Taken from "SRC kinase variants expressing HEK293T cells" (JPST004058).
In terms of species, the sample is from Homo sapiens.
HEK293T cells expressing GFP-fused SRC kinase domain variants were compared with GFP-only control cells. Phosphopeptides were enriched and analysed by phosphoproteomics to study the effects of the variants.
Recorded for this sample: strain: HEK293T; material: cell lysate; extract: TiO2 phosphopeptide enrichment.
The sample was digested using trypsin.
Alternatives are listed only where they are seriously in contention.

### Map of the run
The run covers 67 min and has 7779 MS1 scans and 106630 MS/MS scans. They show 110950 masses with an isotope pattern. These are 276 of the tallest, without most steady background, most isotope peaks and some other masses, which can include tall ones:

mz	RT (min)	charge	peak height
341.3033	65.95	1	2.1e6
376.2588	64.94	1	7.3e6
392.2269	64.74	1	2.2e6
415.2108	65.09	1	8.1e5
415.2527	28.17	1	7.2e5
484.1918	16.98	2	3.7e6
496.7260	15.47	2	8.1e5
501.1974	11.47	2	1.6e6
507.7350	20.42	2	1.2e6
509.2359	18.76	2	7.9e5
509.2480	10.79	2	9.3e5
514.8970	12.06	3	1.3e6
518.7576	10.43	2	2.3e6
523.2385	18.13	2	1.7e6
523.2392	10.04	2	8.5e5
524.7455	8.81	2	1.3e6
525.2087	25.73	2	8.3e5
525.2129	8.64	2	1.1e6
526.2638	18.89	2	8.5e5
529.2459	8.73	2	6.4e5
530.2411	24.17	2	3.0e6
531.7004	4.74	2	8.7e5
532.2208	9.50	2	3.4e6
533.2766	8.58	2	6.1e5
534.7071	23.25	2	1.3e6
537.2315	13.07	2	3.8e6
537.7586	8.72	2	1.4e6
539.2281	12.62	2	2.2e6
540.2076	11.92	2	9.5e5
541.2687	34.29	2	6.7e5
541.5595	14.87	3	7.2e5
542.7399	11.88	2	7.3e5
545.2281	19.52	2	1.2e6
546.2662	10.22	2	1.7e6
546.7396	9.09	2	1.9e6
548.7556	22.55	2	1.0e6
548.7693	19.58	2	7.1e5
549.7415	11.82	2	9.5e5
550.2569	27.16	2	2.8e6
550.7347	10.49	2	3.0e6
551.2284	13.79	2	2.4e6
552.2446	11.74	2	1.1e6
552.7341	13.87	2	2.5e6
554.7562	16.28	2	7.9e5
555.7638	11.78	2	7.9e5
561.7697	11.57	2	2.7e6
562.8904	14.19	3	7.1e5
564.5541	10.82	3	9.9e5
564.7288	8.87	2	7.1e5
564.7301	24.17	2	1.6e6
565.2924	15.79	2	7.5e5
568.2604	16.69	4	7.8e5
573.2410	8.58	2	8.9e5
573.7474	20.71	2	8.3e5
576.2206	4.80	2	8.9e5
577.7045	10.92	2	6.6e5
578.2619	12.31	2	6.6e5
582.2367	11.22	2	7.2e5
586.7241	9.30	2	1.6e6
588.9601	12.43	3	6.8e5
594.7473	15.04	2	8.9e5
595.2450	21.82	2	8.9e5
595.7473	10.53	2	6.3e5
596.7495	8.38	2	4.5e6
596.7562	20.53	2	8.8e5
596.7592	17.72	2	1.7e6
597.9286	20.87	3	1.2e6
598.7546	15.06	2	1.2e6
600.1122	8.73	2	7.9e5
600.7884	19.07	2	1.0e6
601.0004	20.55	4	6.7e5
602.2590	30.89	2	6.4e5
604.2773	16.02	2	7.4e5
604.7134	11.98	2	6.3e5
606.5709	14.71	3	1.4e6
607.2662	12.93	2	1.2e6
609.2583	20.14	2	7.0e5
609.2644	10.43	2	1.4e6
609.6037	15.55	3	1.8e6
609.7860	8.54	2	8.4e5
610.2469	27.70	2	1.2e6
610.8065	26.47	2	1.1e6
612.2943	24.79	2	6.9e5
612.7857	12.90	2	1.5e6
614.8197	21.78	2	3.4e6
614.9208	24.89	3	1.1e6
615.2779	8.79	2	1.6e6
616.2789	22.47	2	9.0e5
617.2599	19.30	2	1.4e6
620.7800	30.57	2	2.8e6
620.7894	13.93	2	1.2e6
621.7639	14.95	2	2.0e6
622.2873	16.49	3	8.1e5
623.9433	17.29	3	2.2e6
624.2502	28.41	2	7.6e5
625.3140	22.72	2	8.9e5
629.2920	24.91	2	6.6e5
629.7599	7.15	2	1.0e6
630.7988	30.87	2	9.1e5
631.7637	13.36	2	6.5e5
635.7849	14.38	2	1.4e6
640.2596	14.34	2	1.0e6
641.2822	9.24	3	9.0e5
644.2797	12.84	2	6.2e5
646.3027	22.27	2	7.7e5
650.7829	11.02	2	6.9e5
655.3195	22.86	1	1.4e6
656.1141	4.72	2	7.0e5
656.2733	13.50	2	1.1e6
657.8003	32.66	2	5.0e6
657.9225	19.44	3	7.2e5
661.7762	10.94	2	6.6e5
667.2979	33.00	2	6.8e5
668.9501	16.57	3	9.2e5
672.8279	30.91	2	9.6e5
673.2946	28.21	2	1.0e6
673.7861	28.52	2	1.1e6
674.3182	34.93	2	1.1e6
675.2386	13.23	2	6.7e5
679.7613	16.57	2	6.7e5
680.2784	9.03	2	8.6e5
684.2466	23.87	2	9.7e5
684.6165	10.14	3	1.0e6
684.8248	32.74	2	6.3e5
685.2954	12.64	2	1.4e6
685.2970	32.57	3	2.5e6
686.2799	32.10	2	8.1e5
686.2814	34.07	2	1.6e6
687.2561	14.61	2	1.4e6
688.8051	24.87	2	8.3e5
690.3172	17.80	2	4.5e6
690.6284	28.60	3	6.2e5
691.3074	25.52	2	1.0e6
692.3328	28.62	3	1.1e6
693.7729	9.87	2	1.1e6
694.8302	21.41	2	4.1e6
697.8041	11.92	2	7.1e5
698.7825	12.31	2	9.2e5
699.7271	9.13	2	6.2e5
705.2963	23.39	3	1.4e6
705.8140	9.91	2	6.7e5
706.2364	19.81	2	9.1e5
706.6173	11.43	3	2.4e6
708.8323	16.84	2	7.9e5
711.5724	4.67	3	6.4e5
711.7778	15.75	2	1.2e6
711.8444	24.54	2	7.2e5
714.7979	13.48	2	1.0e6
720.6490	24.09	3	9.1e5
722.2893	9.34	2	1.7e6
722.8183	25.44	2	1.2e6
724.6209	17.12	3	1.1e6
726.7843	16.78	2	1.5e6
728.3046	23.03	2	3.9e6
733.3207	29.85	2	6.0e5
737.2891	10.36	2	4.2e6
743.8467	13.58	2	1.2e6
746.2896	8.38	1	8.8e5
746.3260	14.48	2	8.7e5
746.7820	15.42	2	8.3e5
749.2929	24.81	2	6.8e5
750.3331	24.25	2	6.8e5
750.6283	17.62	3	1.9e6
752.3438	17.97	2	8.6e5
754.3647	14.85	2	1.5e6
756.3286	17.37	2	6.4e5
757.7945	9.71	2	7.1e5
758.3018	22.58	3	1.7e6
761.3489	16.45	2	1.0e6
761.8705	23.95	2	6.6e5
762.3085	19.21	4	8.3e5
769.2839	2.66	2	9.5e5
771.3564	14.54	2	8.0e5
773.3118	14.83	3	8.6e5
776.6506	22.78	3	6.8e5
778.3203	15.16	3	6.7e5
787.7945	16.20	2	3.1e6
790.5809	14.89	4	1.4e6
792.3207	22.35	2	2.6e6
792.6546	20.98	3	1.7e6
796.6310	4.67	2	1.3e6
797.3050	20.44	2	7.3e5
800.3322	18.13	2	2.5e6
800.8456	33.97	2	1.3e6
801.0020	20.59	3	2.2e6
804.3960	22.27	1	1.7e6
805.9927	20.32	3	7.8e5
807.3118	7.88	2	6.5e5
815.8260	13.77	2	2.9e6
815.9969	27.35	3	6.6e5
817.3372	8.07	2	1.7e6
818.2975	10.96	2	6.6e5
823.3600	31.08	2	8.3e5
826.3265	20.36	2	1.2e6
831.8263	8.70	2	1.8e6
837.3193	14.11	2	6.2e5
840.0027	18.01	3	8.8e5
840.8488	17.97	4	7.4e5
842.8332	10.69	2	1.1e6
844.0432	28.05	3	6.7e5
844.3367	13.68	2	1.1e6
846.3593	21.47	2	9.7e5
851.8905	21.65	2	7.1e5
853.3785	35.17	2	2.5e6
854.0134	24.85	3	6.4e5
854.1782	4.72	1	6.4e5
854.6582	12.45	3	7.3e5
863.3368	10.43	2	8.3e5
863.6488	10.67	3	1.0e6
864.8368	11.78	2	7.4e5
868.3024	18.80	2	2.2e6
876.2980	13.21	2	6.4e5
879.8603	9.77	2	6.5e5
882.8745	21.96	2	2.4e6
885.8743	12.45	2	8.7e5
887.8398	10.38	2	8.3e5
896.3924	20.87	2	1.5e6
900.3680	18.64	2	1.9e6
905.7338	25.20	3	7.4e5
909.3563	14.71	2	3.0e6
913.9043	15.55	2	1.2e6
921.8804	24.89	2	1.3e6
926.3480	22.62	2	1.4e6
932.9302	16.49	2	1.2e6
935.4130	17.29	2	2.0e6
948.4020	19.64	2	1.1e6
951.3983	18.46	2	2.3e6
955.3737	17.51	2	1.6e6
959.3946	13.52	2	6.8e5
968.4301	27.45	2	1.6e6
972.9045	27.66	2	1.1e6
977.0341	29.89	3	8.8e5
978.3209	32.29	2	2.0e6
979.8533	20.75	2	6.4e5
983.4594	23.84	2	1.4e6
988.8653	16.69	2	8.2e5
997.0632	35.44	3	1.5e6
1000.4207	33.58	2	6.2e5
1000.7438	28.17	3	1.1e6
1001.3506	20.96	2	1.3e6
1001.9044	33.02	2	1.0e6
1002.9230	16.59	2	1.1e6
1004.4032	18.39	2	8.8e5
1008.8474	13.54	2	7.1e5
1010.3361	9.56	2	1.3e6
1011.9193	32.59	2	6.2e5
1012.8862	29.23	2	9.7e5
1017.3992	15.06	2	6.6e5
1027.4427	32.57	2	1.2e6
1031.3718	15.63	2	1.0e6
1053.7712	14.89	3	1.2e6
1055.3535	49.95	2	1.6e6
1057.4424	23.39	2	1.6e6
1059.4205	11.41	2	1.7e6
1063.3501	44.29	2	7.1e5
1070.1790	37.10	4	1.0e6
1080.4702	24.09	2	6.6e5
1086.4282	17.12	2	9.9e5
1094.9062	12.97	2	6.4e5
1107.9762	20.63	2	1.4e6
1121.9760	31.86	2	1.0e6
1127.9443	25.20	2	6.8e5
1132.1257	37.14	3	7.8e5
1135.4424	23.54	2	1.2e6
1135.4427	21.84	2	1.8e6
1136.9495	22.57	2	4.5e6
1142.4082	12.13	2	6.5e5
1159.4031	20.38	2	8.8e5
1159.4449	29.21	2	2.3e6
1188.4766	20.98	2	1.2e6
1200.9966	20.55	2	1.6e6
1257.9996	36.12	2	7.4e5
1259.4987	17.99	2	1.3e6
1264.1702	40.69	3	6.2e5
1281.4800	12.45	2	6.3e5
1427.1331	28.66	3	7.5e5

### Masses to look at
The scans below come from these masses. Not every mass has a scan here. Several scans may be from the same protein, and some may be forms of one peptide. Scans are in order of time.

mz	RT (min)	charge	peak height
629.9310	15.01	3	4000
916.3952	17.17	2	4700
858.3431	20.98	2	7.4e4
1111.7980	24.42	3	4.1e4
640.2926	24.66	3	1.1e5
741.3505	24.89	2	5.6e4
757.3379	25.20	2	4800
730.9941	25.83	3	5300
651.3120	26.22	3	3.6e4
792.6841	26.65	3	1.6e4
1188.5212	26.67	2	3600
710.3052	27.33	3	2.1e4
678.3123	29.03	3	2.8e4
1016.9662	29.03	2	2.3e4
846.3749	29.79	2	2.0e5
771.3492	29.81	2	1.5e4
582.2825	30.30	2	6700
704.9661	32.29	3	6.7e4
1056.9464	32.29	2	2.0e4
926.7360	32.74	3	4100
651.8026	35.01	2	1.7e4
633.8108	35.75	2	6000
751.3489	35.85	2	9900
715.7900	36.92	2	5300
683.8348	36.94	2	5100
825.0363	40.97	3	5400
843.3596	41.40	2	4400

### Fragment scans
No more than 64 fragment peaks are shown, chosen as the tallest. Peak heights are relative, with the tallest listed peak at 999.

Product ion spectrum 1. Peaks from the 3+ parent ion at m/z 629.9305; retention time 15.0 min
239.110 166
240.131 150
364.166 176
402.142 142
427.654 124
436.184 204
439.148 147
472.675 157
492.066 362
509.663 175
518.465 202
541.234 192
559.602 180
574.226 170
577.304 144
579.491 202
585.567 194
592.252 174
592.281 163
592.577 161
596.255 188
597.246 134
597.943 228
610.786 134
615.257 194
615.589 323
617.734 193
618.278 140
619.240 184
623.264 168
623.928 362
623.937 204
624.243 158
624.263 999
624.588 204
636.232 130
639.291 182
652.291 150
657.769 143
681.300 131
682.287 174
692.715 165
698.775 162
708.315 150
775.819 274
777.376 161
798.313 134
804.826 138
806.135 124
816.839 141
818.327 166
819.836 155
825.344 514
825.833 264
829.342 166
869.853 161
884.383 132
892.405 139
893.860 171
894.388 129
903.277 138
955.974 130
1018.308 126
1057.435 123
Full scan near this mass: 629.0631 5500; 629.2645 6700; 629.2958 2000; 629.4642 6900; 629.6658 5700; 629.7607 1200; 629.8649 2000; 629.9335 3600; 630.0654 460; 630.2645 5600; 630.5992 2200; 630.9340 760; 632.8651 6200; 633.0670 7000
What each peak is: 624.263 (precursor-NH3 3+), 825.344 (y13 2+), 623.928 (precursor-H2O 3+), 617.734 (y9 2+), 364.166 (y3), 893.860 (y14 2+), 239.110 (b2), 698.775 (b11 2+), 816.839 (y13-NH3 2+), 894.388 (y7)
Rank 1: THTGEKPY(ph)EC(cam)IQC(cam)GK
Probability: 90%

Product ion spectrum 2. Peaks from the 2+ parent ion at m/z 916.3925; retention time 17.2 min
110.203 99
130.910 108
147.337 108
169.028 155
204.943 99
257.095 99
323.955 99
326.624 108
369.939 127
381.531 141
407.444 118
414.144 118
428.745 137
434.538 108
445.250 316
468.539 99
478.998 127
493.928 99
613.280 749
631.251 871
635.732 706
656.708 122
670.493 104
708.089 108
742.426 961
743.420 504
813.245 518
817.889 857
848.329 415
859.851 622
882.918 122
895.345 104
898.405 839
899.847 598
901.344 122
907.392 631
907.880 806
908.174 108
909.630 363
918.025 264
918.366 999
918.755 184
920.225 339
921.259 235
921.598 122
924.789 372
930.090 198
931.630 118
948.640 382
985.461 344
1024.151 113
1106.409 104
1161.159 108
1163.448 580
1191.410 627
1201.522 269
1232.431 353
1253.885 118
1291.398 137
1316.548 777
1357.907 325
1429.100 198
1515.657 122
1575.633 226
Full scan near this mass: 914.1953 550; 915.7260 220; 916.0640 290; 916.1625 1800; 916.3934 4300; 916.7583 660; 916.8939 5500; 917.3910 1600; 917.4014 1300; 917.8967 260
What each peak is: 742.426 (y7), 631.251 (b5), 907.880 (precursor-NH3 2+), 1316.548 (y11), 635.732 (b10-H2O 2+), 907.392 (precursor-H2O 2+), 1191.410 (b9), 985.461 (y8), 445.250 (y4), 1201.522 (y10)
Rank 1: KEEEDESY(ph)TPVQAAR
Probability: 70%
Lower-ranked matches: none of these (30%)

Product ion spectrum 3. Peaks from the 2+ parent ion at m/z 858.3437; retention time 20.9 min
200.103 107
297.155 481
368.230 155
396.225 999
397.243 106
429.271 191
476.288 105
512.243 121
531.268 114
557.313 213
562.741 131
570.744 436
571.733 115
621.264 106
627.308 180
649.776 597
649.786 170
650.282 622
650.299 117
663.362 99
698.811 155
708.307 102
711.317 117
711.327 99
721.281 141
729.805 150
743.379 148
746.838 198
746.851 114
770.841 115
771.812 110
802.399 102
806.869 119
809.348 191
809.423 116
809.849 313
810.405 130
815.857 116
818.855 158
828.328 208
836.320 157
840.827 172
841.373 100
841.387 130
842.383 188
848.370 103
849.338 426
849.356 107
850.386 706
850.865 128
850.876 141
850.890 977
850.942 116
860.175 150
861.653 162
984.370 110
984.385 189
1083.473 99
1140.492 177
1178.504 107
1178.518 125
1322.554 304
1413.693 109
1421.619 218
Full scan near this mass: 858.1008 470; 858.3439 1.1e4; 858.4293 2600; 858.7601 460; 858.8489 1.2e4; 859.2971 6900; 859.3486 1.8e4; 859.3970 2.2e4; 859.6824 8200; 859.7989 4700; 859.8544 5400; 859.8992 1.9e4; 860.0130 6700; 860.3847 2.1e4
What each peak is: -
Rank 1: unidentified

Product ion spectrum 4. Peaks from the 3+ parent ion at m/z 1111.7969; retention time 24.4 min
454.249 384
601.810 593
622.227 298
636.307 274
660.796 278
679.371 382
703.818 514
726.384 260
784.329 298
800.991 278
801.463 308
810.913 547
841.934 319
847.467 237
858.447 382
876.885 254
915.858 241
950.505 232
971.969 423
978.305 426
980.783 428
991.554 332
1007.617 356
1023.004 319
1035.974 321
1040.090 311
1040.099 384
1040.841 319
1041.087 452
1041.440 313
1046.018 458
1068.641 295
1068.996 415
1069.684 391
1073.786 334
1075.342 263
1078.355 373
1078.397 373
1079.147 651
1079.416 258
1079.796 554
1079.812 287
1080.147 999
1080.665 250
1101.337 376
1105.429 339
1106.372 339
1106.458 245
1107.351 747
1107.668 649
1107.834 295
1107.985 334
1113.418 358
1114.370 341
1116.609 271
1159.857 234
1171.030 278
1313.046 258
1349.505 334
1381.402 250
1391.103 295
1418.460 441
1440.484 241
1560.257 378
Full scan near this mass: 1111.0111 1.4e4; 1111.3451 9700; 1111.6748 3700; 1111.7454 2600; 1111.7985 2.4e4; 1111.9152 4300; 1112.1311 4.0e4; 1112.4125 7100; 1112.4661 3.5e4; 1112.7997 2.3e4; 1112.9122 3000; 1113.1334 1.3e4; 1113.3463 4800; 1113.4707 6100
What each peak is: 1079.147 (precursor-H3PO4 3+), 679.371 (y12 2+), 858.447 (y15 2+), 1114.370 (b20 2+), 1023.004 (y18 2+), 1171.030 (y20 2+), 950.505 (y8)
Rank 1: S(ph)QPPGEDSDT(ph)DVDDDSRPPGRPAEVHLER
Probability: 35%
Lower-ranked matches: S(ph)QPPGEDS(ph)DTDVDDDSRPPGRPAEVHLER (15%); SQPPGEDS(ph)DT(ph)DVDDDSRPPGRPAEVHLER (10%); none of these (40%)
The doubt is over which residue is modified.

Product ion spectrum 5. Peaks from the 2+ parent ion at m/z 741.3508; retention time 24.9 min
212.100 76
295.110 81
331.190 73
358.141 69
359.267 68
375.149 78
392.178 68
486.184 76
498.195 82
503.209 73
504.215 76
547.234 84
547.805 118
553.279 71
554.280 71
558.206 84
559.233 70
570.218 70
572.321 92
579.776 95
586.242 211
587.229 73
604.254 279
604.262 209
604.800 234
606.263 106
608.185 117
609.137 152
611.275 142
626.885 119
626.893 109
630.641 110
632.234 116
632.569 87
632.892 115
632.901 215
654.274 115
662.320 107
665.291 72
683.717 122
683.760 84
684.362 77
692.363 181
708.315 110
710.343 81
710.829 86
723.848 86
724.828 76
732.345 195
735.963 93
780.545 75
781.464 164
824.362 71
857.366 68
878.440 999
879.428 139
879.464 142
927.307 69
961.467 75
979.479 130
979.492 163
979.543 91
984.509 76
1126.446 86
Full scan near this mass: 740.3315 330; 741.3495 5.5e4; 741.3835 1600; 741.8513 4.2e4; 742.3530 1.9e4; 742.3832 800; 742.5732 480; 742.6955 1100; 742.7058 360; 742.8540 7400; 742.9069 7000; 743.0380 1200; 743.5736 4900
What each peak is: 878.440 (y8), 604.254 (b6), 604.800 (y11 2+), 586.242 (b6-H2O), 732.345 (precursor-H2O 2+), 692.363 (precursor-H3PO4 2+), 979.492 (y9), 611.275 (y5), 662.320 (y12 2+), 498.195 (y4), 710.343 (y6), 375.149 (b4), 486.184 (b5-NH3), 984.509 (b10), 961.467 (y9-H2O), 587.229 (b6-NH3), 503.209 (b5), 554.280 (y10 2+)
Rank 1: GTDTQTPAVLS(ph)PSK
Probability: 80%
Lower-ranked matches: GTDTQTPAVLSPS(ph)K (20%)
The doubt is over which residue is modified.

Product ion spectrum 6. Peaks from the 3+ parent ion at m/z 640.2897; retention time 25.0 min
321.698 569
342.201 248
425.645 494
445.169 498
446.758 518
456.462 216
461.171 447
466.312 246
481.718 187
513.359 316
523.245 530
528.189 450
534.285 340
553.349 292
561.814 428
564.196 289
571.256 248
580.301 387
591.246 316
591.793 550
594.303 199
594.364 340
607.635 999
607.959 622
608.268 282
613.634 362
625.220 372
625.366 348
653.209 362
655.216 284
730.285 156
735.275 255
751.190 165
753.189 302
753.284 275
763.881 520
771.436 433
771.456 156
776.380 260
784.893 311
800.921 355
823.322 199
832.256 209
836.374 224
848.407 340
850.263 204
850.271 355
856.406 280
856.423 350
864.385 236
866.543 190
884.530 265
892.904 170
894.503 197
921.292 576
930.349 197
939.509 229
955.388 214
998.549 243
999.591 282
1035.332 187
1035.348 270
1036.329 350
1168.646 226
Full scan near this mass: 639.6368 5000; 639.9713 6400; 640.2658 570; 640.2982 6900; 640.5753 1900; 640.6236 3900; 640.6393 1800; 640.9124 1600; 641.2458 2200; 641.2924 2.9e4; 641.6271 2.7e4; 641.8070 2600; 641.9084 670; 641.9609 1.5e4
What each peak is: 607.635 (precursor-H3PO4 3+), 921.292 (b8), 321.698 (y5 2+), 771.436 (y6), 653.209 (b6-H3PO4), 625.366 (y5-NH3), 513.359 (y4), 784.893 (y14-H3PO4 2+), 1035.348 (b9), 884.530 (y7), 776.380 (y13 2+), 998.549 (y8), 1168.646 (y10), 832.256 (b7-H2O), 850.263 (b7), 823.322 (b8-H3PO4), 751.190 (b6)
Rank 1: HDDS(ph)SEVANIEERPIK
Probability: 55%
Lower-ranked matches: HDDSS(ph)EVANIEERPIK (40%)
The doubt is over which residue is modified.

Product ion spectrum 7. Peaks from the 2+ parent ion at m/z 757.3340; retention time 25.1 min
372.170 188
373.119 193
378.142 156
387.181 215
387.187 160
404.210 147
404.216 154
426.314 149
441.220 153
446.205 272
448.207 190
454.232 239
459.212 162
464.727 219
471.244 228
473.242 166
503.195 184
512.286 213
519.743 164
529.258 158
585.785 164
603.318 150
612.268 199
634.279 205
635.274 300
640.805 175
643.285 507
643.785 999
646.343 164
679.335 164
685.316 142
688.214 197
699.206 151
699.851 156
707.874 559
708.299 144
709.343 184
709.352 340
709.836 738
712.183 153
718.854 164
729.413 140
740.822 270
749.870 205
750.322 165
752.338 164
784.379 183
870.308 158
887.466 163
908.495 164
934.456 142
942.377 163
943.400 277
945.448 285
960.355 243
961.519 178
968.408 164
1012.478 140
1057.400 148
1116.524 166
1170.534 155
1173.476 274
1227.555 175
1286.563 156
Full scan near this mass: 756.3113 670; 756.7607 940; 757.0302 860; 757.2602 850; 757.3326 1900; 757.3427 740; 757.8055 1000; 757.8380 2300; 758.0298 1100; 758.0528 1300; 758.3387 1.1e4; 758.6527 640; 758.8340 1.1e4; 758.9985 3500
What each peak is: 643.285 (y10 2+), 945.448 (y8-H3PO4), 471.244 (b4), 634.279 (y10-H2O 2+), 646.343 (y5), 942.377 (y7), 387.187 (y3-NH3), 404.216 (y3), 1012.478 (b9-H3PO4)
Rank 1: VEIETS(ph)EEIQEK
Probability: 60%
Lower-ranked matches: VEIET(ph)SEEIQEK (25%)
The doubt is over which residue is modified.

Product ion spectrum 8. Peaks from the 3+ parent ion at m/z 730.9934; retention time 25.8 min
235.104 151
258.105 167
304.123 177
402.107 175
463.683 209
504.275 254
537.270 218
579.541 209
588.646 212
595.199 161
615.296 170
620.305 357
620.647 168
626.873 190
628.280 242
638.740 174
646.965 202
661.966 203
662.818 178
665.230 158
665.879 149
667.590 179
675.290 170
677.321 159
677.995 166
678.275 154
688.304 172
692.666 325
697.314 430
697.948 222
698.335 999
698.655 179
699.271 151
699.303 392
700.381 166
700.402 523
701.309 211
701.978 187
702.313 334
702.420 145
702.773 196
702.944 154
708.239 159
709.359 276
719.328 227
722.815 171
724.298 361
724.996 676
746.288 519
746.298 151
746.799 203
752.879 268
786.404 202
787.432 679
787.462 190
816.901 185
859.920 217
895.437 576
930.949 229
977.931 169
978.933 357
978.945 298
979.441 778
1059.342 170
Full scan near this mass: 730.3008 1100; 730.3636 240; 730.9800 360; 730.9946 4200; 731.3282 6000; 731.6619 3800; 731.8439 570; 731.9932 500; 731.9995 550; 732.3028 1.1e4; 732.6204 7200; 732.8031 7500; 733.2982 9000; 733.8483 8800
What each peak is: 698.335 (precursor-H3PO4 3+), 979.441 (y18 2+ isotope), 787.432 (y7), 724.996 (precursor-H2O 3+), 895.437 (y17 2+), 700.402 (y6), 746.288 (b14 2+), 697.314 (b14-H3PO4 2+), 978.933 (y18 2+), 702.313 (y19 3+ isotope), 504.275 (y4), 859.920 (y16 2+), 702.773 (b13 2+), 701.978 (y19 3+), 304.123 (b3-H3PO4), 402.107 (b3), 638.740 (b11 2+), 235.104 (b2)
Rank 1: SFS(ph)ASQSTDREGASPVTEVR
Probability: 80%
Lower-ranked matches: S(ph)FSASQSTDREGASPVTEVR (5%)
The doubt is over which residue is modified.

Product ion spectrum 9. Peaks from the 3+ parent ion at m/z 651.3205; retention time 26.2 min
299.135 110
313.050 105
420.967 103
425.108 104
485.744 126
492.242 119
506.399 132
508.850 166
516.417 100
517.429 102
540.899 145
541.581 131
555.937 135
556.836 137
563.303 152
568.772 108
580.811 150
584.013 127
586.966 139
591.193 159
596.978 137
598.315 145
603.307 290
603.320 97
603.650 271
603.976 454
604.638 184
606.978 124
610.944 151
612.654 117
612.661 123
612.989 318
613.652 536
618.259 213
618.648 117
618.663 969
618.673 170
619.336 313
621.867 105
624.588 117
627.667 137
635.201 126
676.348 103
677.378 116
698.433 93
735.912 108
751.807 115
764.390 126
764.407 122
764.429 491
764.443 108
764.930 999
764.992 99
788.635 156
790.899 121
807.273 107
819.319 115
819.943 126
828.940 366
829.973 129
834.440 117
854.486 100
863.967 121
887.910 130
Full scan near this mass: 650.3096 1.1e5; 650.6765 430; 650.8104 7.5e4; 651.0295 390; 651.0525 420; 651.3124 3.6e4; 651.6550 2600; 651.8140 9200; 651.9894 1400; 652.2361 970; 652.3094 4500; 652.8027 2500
What each peak is: 618.663 (precursor-H3PO4 3+), 764.429 (y14 2+), 828.940 (y15 2+), 556.836 (y10 2+), 819.943 (y15-H2O 2+), 735.912 (y13 2+), 425.108 (b3)
Rank 1: S(ph)QEGTQEVSVRPSVIQK
Probability: 90%

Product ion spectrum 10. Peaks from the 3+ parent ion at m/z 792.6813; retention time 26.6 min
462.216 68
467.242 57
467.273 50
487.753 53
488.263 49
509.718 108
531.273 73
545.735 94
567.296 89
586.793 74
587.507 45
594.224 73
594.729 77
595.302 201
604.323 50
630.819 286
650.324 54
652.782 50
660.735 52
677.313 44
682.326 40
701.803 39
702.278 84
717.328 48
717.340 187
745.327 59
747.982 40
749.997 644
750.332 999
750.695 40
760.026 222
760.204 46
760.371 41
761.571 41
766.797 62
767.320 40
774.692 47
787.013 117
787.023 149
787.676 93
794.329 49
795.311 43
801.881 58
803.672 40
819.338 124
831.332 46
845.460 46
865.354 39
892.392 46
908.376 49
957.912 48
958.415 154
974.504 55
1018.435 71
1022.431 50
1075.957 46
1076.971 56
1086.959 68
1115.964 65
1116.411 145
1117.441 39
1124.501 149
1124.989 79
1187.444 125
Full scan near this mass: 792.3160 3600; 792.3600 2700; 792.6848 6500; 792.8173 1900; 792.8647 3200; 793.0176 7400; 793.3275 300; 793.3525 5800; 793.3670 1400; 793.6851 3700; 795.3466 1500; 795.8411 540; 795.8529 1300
What each peak is: 750.332 (y21 3+ isotope), 749.997 (y21 3+), 630.819 (b13 2+), 760.026 (precursor-H3PO4 3+), 595.302 (b12 2+), 1124.501 (y21 2+), 1116.411 (y10), 1187.444 (y11), 787.013 (precursor-NH3 3+), 509.718 (y10-H3PO4 2+), 594.729 (y11 2+ isotope), 586.793 (b12-NH3 2+), 594.224 (y11 2+), 531.273 (b11 2+), 1018.435 (y10-H3PO4), 1086.959 (b21 2+), 462.216 (y4), 1115.964 (y21-NH3 2+), 801.881 (b17-H3PO4 2+), 974.504 (b10), 650.324 (b14-H2O 2+), 487.753 (b10 2+), 604.323 (b7), 1022.431 (b20 2+), 652.782 (y13-H3PO4 2+), 908.376 (b18 2+), 957.912 (b19 2+), 1075.957 (y20 2+), 845.460 (b9), 892.392 (y8)
Rank 1: GAPGLAHLQESQAGS(ph)DTDVEEGK
Probability: 90%
Lower-ranked matches: GAPGLAHLQESQAGSDT(ph)DVEEGK (10%)
The doubt is over which residue is modified.

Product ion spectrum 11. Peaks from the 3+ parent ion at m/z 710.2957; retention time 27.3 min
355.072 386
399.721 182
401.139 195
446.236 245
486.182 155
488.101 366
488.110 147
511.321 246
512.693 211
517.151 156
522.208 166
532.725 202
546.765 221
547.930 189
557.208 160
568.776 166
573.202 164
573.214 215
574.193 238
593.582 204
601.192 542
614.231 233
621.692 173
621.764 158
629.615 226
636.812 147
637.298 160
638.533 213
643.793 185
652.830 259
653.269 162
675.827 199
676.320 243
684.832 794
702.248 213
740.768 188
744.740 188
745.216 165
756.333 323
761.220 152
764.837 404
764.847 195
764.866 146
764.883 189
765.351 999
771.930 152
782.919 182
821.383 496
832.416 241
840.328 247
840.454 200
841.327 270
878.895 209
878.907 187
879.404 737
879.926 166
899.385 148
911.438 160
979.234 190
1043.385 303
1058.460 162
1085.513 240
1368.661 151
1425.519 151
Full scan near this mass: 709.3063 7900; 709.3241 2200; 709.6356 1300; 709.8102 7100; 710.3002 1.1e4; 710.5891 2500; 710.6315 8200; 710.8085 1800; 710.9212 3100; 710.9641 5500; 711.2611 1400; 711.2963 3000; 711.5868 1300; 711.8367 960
What each peak is: 684.832 (y12 2+), 601.192 (b4), 821.383 (y14 2+), 355.072 (b2-H2O), 756.333 (y13-NH3 2+), 652.830 (y12-CH4SO 2+), 676.320 (y12-NH3 2+), 832.416 (y7), 675.827 (y12-H2O 2+), 764.847 (y13 2+), 547.930 (y14 3+), 878.907 (y15 2+), 761.220 (b5), 1368.661 (y12), 488.110 (b3)
Rank 1: Y(ph)EDIC(cam)PSTHNM(ox)DVPNIK
Probability: 90%

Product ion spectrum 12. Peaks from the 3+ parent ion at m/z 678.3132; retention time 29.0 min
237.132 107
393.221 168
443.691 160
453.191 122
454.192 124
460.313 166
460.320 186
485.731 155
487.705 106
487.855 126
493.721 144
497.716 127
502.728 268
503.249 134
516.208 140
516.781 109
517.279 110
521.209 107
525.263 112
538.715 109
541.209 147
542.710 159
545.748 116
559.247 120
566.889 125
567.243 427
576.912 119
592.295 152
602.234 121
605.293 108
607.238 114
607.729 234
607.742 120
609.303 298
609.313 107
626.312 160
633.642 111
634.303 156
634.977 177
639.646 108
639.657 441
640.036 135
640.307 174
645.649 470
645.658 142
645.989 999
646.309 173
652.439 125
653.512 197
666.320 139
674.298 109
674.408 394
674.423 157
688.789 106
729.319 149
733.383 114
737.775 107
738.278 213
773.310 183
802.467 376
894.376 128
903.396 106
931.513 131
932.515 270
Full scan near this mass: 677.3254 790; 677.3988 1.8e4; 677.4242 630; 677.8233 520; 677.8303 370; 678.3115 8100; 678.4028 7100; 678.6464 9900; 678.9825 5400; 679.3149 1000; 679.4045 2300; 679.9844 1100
What each peak is: 567.243 (b11-H3PO4 2+), 674.408 (y6), 802.467 (y7), 502.728 (b10-H3PO4 2+), 607.729 (b11-NH3 2+), 393.221 (y7-NH3 2+), 460.313 (y4), 542.710 (b10-H2O 2+), 645.658 (precursor-H3PO4 3+), 931.513 (y8), 894.376 (b16 2+), 517.279 (y9 2+ isotope), 516.781 (y9 2+), 737.775 (b13 2+), 688.789 (b13-H3PO4 2+), 903.396 (b9-H3PO4)
Rank 1: AAHVPENS(ph)DTEQDVLTVK
Probability: 85%
Lower-ranked matches: none of these (15%)

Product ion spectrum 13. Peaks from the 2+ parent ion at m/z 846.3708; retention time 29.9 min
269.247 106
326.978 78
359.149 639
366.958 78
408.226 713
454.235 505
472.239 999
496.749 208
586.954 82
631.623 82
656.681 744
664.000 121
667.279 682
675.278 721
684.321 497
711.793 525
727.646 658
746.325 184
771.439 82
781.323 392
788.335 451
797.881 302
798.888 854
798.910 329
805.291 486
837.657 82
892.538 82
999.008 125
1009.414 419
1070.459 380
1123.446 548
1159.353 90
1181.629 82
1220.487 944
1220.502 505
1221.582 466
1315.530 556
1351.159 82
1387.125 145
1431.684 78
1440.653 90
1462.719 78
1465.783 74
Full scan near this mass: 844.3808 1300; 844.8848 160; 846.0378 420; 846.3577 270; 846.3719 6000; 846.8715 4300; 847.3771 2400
What each peak is: 472.239 (b5), 675.278 (y11 2+), 1123.446 (y9), 454.235 (b5-H2O), 1220.502 (y10), 684.321 (b7), 788.335 (y6)
Rank 1: IGTAEPDYGALY(ph)EGR
Probability: 80%
Lower-ranked matches: IGTAEPDY(ph)GALYEGR (10%)
The doubt is over which residue is modified.

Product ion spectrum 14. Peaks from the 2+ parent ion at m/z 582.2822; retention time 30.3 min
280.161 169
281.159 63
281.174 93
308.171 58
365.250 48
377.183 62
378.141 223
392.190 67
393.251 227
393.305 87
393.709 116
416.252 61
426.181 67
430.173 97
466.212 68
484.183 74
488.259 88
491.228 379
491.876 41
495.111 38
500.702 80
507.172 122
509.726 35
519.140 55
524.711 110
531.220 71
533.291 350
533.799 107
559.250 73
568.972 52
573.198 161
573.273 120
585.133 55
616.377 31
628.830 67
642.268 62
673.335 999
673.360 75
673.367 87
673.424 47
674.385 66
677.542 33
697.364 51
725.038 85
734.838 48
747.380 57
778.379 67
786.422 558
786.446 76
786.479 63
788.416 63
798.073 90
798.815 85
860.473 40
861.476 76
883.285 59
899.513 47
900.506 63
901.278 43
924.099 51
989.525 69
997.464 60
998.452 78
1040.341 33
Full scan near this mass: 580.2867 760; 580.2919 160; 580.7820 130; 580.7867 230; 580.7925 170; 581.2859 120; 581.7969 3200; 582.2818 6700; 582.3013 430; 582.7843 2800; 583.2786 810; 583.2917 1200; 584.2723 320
What each peak is: 673.335 (y6), 786.422 (y7), 491.228 (b4), 533.291 (precursor-H3PO4 2+), 393.251 (b4-H3PO4), 378.141 (b3), 573.273 (precursor-H2O 2+), 393.709 (y7 2+), 559.250 (y5-NH3), 426.181 (PC(cam)PA internal), 416.252 (y4), 747.380 (b7-H3PO4), 899.513 (y8)
Rank 1: S(ph)PLLPC(cam)PATK
Probability: 99%

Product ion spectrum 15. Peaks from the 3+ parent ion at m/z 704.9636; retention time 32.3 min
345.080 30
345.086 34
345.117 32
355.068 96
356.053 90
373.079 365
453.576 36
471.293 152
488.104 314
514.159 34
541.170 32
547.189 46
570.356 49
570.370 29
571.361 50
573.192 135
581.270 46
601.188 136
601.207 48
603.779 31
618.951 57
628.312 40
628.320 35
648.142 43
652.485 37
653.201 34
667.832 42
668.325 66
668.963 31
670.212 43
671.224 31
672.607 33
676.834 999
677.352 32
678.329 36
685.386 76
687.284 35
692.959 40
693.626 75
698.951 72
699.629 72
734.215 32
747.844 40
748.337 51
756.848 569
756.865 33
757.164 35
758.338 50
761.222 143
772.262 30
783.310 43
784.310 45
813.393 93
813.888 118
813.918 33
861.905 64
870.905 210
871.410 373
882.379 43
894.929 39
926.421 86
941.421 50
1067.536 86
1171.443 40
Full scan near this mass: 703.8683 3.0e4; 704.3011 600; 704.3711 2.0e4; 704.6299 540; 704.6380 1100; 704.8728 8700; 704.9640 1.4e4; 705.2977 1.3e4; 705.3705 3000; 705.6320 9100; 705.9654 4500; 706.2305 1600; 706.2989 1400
Compared with scan 11, this peptide measures about 16.00 Da lighter. Recurring here: that scan's b3, b4 and b5. Shifted by that mass, divided by the ion's charge: scan 11's y12 2+ to 676.834, y13 2+ to 756.848, y14 2+ to 813.393, y15 2+ to 870.905.
What each peak is: 676.834 (y12 2+), 756.848 (y13 2+), 871.410 (y15 2+ isotope), 373.079 (b2), 488.104 (b3), 870.905 (y15 2+), 471.293 (y4), 761.222 (b5), 601.188 (b4), 573.192 (a4), 813.888 (y14 2+ isotope), 355.068 (b2-H2O), 813.393 (y14 2+), 926.421 (y16-H2O 2+), 1067.536 (y9), 685.386 (y6), 698.951 (precursor-H2O 3+), 668.325 (y12-NH3 2+), 861.905 (y15-H2O 2+), 748.337 (y13-NH3 2+), 570.356 (y5), 667.832 (y12-H2O 2+), 628.312 (y11 2+), 747.844 (y13-H2O 2+), 345.086 (a2), 772.262 (b12 2+)
Rank 1: Y(ph)EDIC(cam)PSTHNMDVPNIK
Probability: 99%

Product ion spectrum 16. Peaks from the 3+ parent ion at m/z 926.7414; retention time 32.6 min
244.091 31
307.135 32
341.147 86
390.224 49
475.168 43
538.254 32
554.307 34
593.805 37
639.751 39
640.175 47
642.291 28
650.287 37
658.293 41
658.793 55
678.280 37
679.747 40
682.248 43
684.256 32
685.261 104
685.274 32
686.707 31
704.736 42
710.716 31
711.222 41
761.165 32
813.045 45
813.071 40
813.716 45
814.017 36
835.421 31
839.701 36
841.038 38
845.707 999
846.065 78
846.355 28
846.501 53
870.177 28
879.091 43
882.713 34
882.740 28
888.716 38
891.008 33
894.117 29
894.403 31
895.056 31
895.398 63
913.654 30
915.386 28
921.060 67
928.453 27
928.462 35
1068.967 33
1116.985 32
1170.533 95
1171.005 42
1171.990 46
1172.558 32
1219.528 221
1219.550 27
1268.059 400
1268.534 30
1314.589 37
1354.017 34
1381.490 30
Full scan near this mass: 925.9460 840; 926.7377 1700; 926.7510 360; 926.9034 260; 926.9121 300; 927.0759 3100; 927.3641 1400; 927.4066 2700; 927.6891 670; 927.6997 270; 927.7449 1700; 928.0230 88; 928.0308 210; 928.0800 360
What each peak is: 845.707 (y23 3+), 1268.059 (y23 2+), 1219.528 (y22 2+), 1170.533 (y22-H3PO4 2+), 341.147 (b3), 921.060 (precursor-NH3 3+), 1171.005 (y21 2+), 554.307 (y4), 1068.967 (y19 2+), 538.254 (y9 2+), 244.091 (b2), 642.291 (b6)
Rank 1: DQPPFGDSDDSVEADKSS(ph)PGIHLER
Probability: 60%
Lower-ranked matches: DQPPFGDSDDSVEADKS(ph)SPGIHLER (20%); none of these (20%)
The doubt is over which residue is modified.

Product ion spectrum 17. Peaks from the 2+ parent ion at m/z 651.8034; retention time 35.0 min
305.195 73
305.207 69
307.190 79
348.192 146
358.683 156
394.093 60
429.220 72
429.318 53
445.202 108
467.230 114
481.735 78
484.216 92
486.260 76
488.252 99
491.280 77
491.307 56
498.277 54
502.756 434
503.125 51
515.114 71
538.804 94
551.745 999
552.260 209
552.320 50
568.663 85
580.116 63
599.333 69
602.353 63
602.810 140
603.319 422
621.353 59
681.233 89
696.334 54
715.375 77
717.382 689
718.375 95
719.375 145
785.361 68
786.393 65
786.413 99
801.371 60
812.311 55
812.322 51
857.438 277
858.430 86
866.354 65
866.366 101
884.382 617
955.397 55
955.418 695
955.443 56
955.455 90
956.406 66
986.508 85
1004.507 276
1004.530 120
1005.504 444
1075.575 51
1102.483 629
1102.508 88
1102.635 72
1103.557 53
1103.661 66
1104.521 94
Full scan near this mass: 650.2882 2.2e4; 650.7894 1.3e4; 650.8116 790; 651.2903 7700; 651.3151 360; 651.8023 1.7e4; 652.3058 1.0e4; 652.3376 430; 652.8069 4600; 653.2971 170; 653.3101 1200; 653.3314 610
What each peak is: 551.745 (y10 2+), 955.418 (y9), 717.382 (y7), 1102.483 (y10), 884.382 (y8), 502.756 (y10-H3PO4 2+), 857.438 (y9-H3PO4), 1004.507 (y10-H3PO4), 348.192 (b3), 602.810 (precursor-H3PO4 2+), 866.366 (y8-H2O), 488.252 (b5-H3PO4), 491.280 (y5), 429.220 (y9-H3PO4 2+), 786.393 (y8-H3PO4), 801.371 (b8-H3PO4), 812.322 (b7)
Rank 1: SIFAS(ph)PESVTGK
Probability: 99%

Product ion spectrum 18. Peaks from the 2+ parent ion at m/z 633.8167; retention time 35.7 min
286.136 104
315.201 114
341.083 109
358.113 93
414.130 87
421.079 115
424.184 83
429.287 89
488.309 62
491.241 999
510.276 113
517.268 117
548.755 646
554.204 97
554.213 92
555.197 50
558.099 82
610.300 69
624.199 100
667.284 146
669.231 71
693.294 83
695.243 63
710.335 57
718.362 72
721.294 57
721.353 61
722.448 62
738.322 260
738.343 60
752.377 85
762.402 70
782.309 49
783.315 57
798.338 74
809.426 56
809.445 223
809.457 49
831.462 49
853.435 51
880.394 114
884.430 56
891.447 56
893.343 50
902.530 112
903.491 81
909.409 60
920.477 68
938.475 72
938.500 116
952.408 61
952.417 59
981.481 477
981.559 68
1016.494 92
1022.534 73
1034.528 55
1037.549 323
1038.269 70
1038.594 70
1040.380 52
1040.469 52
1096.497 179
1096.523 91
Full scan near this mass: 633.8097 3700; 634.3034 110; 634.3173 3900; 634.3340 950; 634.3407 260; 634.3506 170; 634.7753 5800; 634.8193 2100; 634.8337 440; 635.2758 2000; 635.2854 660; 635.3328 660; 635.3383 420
What each peak is: 491.241 (y8 2+), 548.755 (y9 2+), 981.481 (y8), 738.322 (PY(ph)NVLA internal), 1096.497 (y9), 667.284 (PY(ph)NVL internal), 315.201 (y3), 286.136 (b3), 952.417 (b8), 884.430 (y7)
Rank 1: GLDPY(ph)NVLAPK
Probability: 90%

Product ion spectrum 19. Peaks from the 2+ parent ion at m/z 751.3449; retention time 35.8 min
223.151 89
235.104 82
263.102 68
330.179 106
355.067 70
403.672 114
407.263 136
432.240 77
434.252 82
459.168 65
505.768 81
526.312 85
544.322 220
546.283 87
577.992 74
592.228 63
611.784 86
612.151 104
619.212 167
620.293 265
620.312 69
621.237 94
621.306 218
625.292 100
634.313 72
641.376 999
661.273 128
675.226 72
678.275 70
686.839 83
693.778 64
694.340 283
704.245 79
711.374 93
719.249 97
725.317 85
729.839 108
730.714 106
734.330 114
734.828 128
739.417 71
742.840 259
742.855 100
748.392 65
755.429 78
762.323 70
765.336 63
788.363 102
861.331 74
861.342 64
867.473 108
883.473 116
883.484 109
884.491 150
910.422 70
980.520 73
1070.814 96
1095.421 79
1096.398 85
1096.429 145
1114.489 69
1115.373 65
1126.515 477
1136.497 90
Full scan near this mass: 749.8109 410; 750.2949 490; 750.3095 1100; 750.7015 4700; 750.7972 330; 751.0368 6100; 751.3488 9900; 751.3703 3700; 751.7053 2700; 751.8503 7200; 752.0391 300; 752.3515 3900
What each peak is: 641.376 (y5), 1126.515 (y8), 620.293 (y9 2+), 742.840 (precursor-NH3 2+), 544.322 (y4), 619.212 (b4), 407.263 (y3), 883.473 (y7), 611.784 (y9-NH3 2+), 526.312 (y4-H2O), 235.104 (a2), 1095.421 (b8), 755.429 (y6), 861.331 (b6), 263.102 (b2)
Rank 1: DFIY(ph)QNPHIFK
Probability: 99%

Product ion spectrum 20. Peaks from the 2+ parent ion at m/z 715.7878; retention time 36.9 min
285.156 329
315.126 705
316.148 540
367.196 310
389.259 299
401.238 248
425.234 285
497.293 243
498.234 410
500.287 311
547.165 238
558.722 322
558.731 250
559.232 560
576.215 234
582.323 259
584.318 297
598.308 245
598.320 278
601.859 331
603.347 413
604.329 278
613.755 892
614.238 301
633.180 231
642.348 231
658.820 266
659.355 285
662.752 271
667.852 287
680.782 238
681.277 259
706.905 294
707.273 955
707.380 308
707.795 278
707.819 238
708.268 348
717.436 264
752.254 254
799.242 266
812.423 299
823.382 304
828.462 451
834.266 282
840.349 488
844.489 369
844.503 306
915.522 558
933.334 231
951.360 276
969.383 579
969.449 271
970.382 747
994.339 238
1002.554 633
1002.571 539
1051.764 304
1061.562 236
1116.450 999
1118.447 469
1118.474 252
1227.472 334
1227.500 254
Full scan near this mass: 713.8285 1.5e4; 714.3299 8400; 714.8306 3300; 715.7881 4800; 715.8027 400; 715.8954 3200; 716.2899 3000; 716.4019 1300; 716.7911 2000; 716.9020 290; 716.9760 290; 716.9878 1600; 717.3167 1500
What each peak is: 1116.450 (y8), 707.273 (precursor-NH3 2+), 613.755 (y9-H2O 2+), 315.126 (b3), 969.383 (y7), 840.349 (y6), 498.234 (y4), 1227.472 (y9-NH3), 367.196 (y3), 614.238 (y9-NH3 2+), 834.266 (b6), 951.360 (y7-H2O), 558.731 (y8 2+), 933.334 (b7)
Rank 1: ADQFEY(ph)VMYGK
Probability: 99%
Likely also present: IDSLSAQLSQLQK [z=2] - 316.148 (b3), 603.347 (y5), 844.489 (y7), 915.522 (y8), 1002.554 (y9)

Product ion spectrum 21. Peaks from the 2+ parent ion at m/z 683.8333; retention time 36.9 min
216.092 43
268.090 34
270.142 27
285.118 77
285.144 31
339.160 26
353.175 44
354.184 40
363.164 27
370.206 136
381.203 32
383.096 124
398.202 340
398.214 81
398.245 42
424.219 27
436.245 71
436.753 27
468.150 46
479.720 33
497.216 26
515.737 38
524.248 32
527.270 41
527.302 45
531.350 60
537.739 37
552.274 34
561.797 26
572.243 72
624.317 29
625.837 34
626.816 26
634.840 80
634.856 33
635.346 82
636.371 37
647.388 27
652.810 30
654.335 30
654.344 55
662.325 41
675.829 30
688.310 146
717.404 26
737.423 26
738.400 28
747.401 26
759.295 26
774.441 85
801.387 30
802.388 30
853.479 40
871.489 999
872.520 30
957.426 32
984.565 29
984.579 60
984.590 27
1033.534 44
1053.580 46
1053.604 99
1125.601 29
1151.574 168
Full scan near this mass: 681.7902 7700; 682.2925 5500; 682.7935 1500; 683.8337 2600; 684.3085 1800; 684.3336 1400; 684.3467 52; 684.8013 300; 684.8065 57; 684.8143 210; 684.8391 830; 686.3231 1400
What each peak is: 871.489 (y9), 398.202 (b4-H3PO4), 1151.574 (y11), 383.096 (b3), 1053.604 (y11-H3PO4), 774.441 (y8), 635.346 (precursor-H3PO4 2+ isotope), 634.840 (precursor-H3PO4 2+), 285.118 (b3-H3PO4), 436.245 (y9 2+), 531.350 (y5), 984.579 (y10), 527.302 (y11-H3PO4 2+), 853.479 (y9-H2O), 552.274 (b6-H3PO4), 717.404 (y7)
Rank 1: SQS(ph)LPGADSLLAK
Probability: 98%

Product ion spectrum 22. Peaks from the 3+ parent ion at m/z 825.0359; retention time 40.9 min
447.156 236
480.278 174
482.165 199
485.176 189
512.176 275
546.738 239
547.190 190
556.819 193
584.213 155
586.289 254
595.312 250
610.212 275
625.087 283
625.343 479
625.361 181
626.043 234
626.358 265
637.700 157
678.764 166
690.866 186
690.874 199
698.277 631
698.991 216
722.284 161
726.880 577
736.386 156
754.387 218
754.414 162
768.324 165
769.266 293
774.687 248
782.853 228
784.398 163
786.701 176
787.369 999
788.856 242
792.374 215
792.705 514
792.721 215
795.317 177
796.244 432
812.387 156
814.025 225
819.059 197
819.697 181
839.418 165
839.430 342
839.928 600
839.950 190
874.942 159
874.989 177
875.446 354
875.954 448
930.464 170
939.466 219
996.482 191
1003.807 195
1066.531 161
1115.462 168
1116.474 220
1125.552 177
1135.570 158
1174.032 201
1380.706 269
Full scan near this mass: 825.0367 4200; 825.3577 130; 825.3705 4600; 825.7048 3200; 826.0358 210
What each peak is: 698.277 (b7-H3PO4), 839.928 (y15 2+ isotope), 792.705 (precursor-H3PO4 3+ isotope), 625.343 (y5), 796.244 (b7), 839.430 (y15 2+), 1380.706 (y12), 939.466 (y17 2+), 754.387 (y6), 792.374 (precursor-H3PO4 3+), 690.866 (y12 2+), 795.317 (b8-H3PO4), 930.464 (y17-H2O 2+), 1115.462 (b20 2+), 1066.531 (y9-NH3), 874.942 (y16 2+), 736.386 (y6-H2O)
Rank 1: QDGS(ph)QEAPEAPLSSELEPFHPK
Probability: 90%

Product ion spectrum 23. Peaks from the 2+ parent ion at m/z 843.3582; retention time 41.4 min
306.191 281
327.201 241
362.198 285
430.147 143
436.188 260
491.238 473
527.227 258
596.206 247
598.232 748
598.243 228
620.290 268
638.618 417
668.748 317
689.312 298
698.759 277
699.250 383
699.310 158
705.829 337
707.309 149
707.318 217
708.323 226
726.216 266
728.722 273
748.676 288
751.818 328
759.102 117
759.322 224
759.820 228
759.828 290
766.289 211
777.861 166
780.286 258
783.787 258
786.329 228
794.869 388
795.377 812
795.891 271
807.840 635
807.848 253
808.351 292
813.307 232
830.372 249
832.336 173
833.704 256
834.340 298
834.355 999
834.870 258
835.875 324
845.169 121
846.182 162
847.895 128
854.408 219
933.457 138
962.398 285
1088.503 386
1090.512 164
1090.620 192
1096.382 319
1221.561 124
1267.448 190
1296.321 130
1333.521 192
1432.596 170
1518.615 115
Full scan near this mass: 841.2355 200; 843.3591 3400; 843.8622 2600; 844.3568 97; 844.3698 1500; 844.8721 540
What each peak is: 834.355 (precursor-H2O 2+), 598.232 (b5), 807.840 (y14 2+), 491.238 (y5), 1088.503 (y10), 689.312 (y7-H2O), 759.828 (y13 2+ isotope), 362.198 (y4), 620.290 (y6), 759.820 (y13 2+ isotope), 759.322 (y13 2+), 707.318 (y7), 832.336 (b7)
Rank 1: APSVY(ph)SFFSEEGTGK
Probability: 85%
Lower-ranked matches: APS(ph)VYSFFSEEGTGK (10%)
The doubt is over which residue is modified.

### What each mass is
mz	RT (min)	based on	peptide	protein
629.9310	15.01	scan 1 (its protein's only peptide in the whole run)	THTGEKPY(ph)EC(cam)IQC(cam)GK	ZNF37A (or a close relative) (rests on one peptide)
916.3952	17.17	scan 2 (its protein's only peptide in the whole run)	KEEEDESY(ph)TPVQAAR (uncertain)	ZNF445, if the peptide is right (rests on one peptide)
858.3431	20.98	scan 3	unassigned	-
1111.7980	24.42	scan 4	S(ph)QPPGEDSDT(ph)DVDDDSRPPGRPAEVHLER (only a guess)	MDC1, if the peptide is right
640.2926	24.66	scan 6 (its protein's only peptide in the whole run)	HDDS(ph)SEVANIEERPIK (site uncertain)	CPAP (rests on one peptide)
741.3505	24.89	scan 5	GTDTQTPAVLS(ph)PSK (site uncertain)	NOP2
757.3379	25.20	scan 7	VEIETS(ph)EEIQEK (site uncertain)	MDC1
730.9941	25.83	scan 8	SFS(ph)ASQSTDREGASPVTEVR (site uncertain)	ZBTB21
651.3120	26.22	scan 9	S(ph)QEGTQEVSVRPSVIQK	ZDBF2
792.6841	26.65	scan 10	GAPGLAHLQESQAGS(ph)DTDVEEGK (site uncertain)	MDC1
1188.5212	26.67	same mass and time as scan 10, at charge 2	GAPGLAHLQESQAGS(ph)DTDVEEGK (site uncertain)	MDC1
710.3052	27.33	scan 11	Y(ph)EDIC(cam)PSTHNM(ox)DVPNIK	EIF5A (or a close relative)
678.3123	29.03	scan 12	AAHVPENS(ph)DTEQDVLTVK	ZNF106
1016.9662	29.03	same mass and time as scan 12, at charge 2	AAHVPENS(ph)DTEQDVLTVK	ZNF106
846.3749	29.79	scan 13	IGTAEPDYGALY(ph)EGR (site uncertain)	PLCG1
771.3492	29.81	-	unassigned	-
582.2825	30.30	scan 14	S(ph)PLLPC(cam)PATK	ZNF106
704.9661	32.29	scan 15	Y(ph)EDIC(cam)PSTHNMDVPNIK	EIF5A (or a close relative)
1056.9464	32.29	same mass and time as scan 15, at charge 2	Y(ph)EDIC(cam)PSTHNMDVPNIK	EIF5A (or a close relative)
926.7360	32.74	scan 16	DQPPFGDSDDSVEADKSS(ph)PGIHLER (site uncertain)	MDC1
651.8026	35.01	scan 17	SIFAS(ph)PESVTGK	SMNDC1
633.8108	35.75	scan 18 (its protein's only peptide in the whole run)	GLDPY(ph)NVLAPK	COX5B (rests on one peptide)
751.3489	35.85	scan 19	DFIY(ph)QNPHIFK	PRMT3
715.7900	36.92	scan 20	ADQFEY(ph)VMYGK	POLR2H
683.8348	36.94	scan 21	SQS(ph)LPGADSLLAK	TRRAP
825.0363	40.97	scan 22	QDGS(ph)QEAPEAPLSSELEPFHPK	MDC1
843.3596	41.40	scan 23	APSVY(ph)SFFSEEGTGK (site uncertain)	ZNF106

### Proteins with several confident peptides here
- Scans 7, 10, 16 and 22: 4 peptides of Mediator of DNA damage checkpoint protein 1 (MDC1, Q14676). These scans cover residues 362-384, 488-512, 892-903 and 1083-1104 of its 2089 residues. Scan 4 may belong here too.
- Scans 12, 14 and 23: 3 peptides of Zinc finger protein 106 (ZNF106, Q9H2Y7). These scans cover residues 452-461, 870-884 and 1363-1380 of its 1883 residues.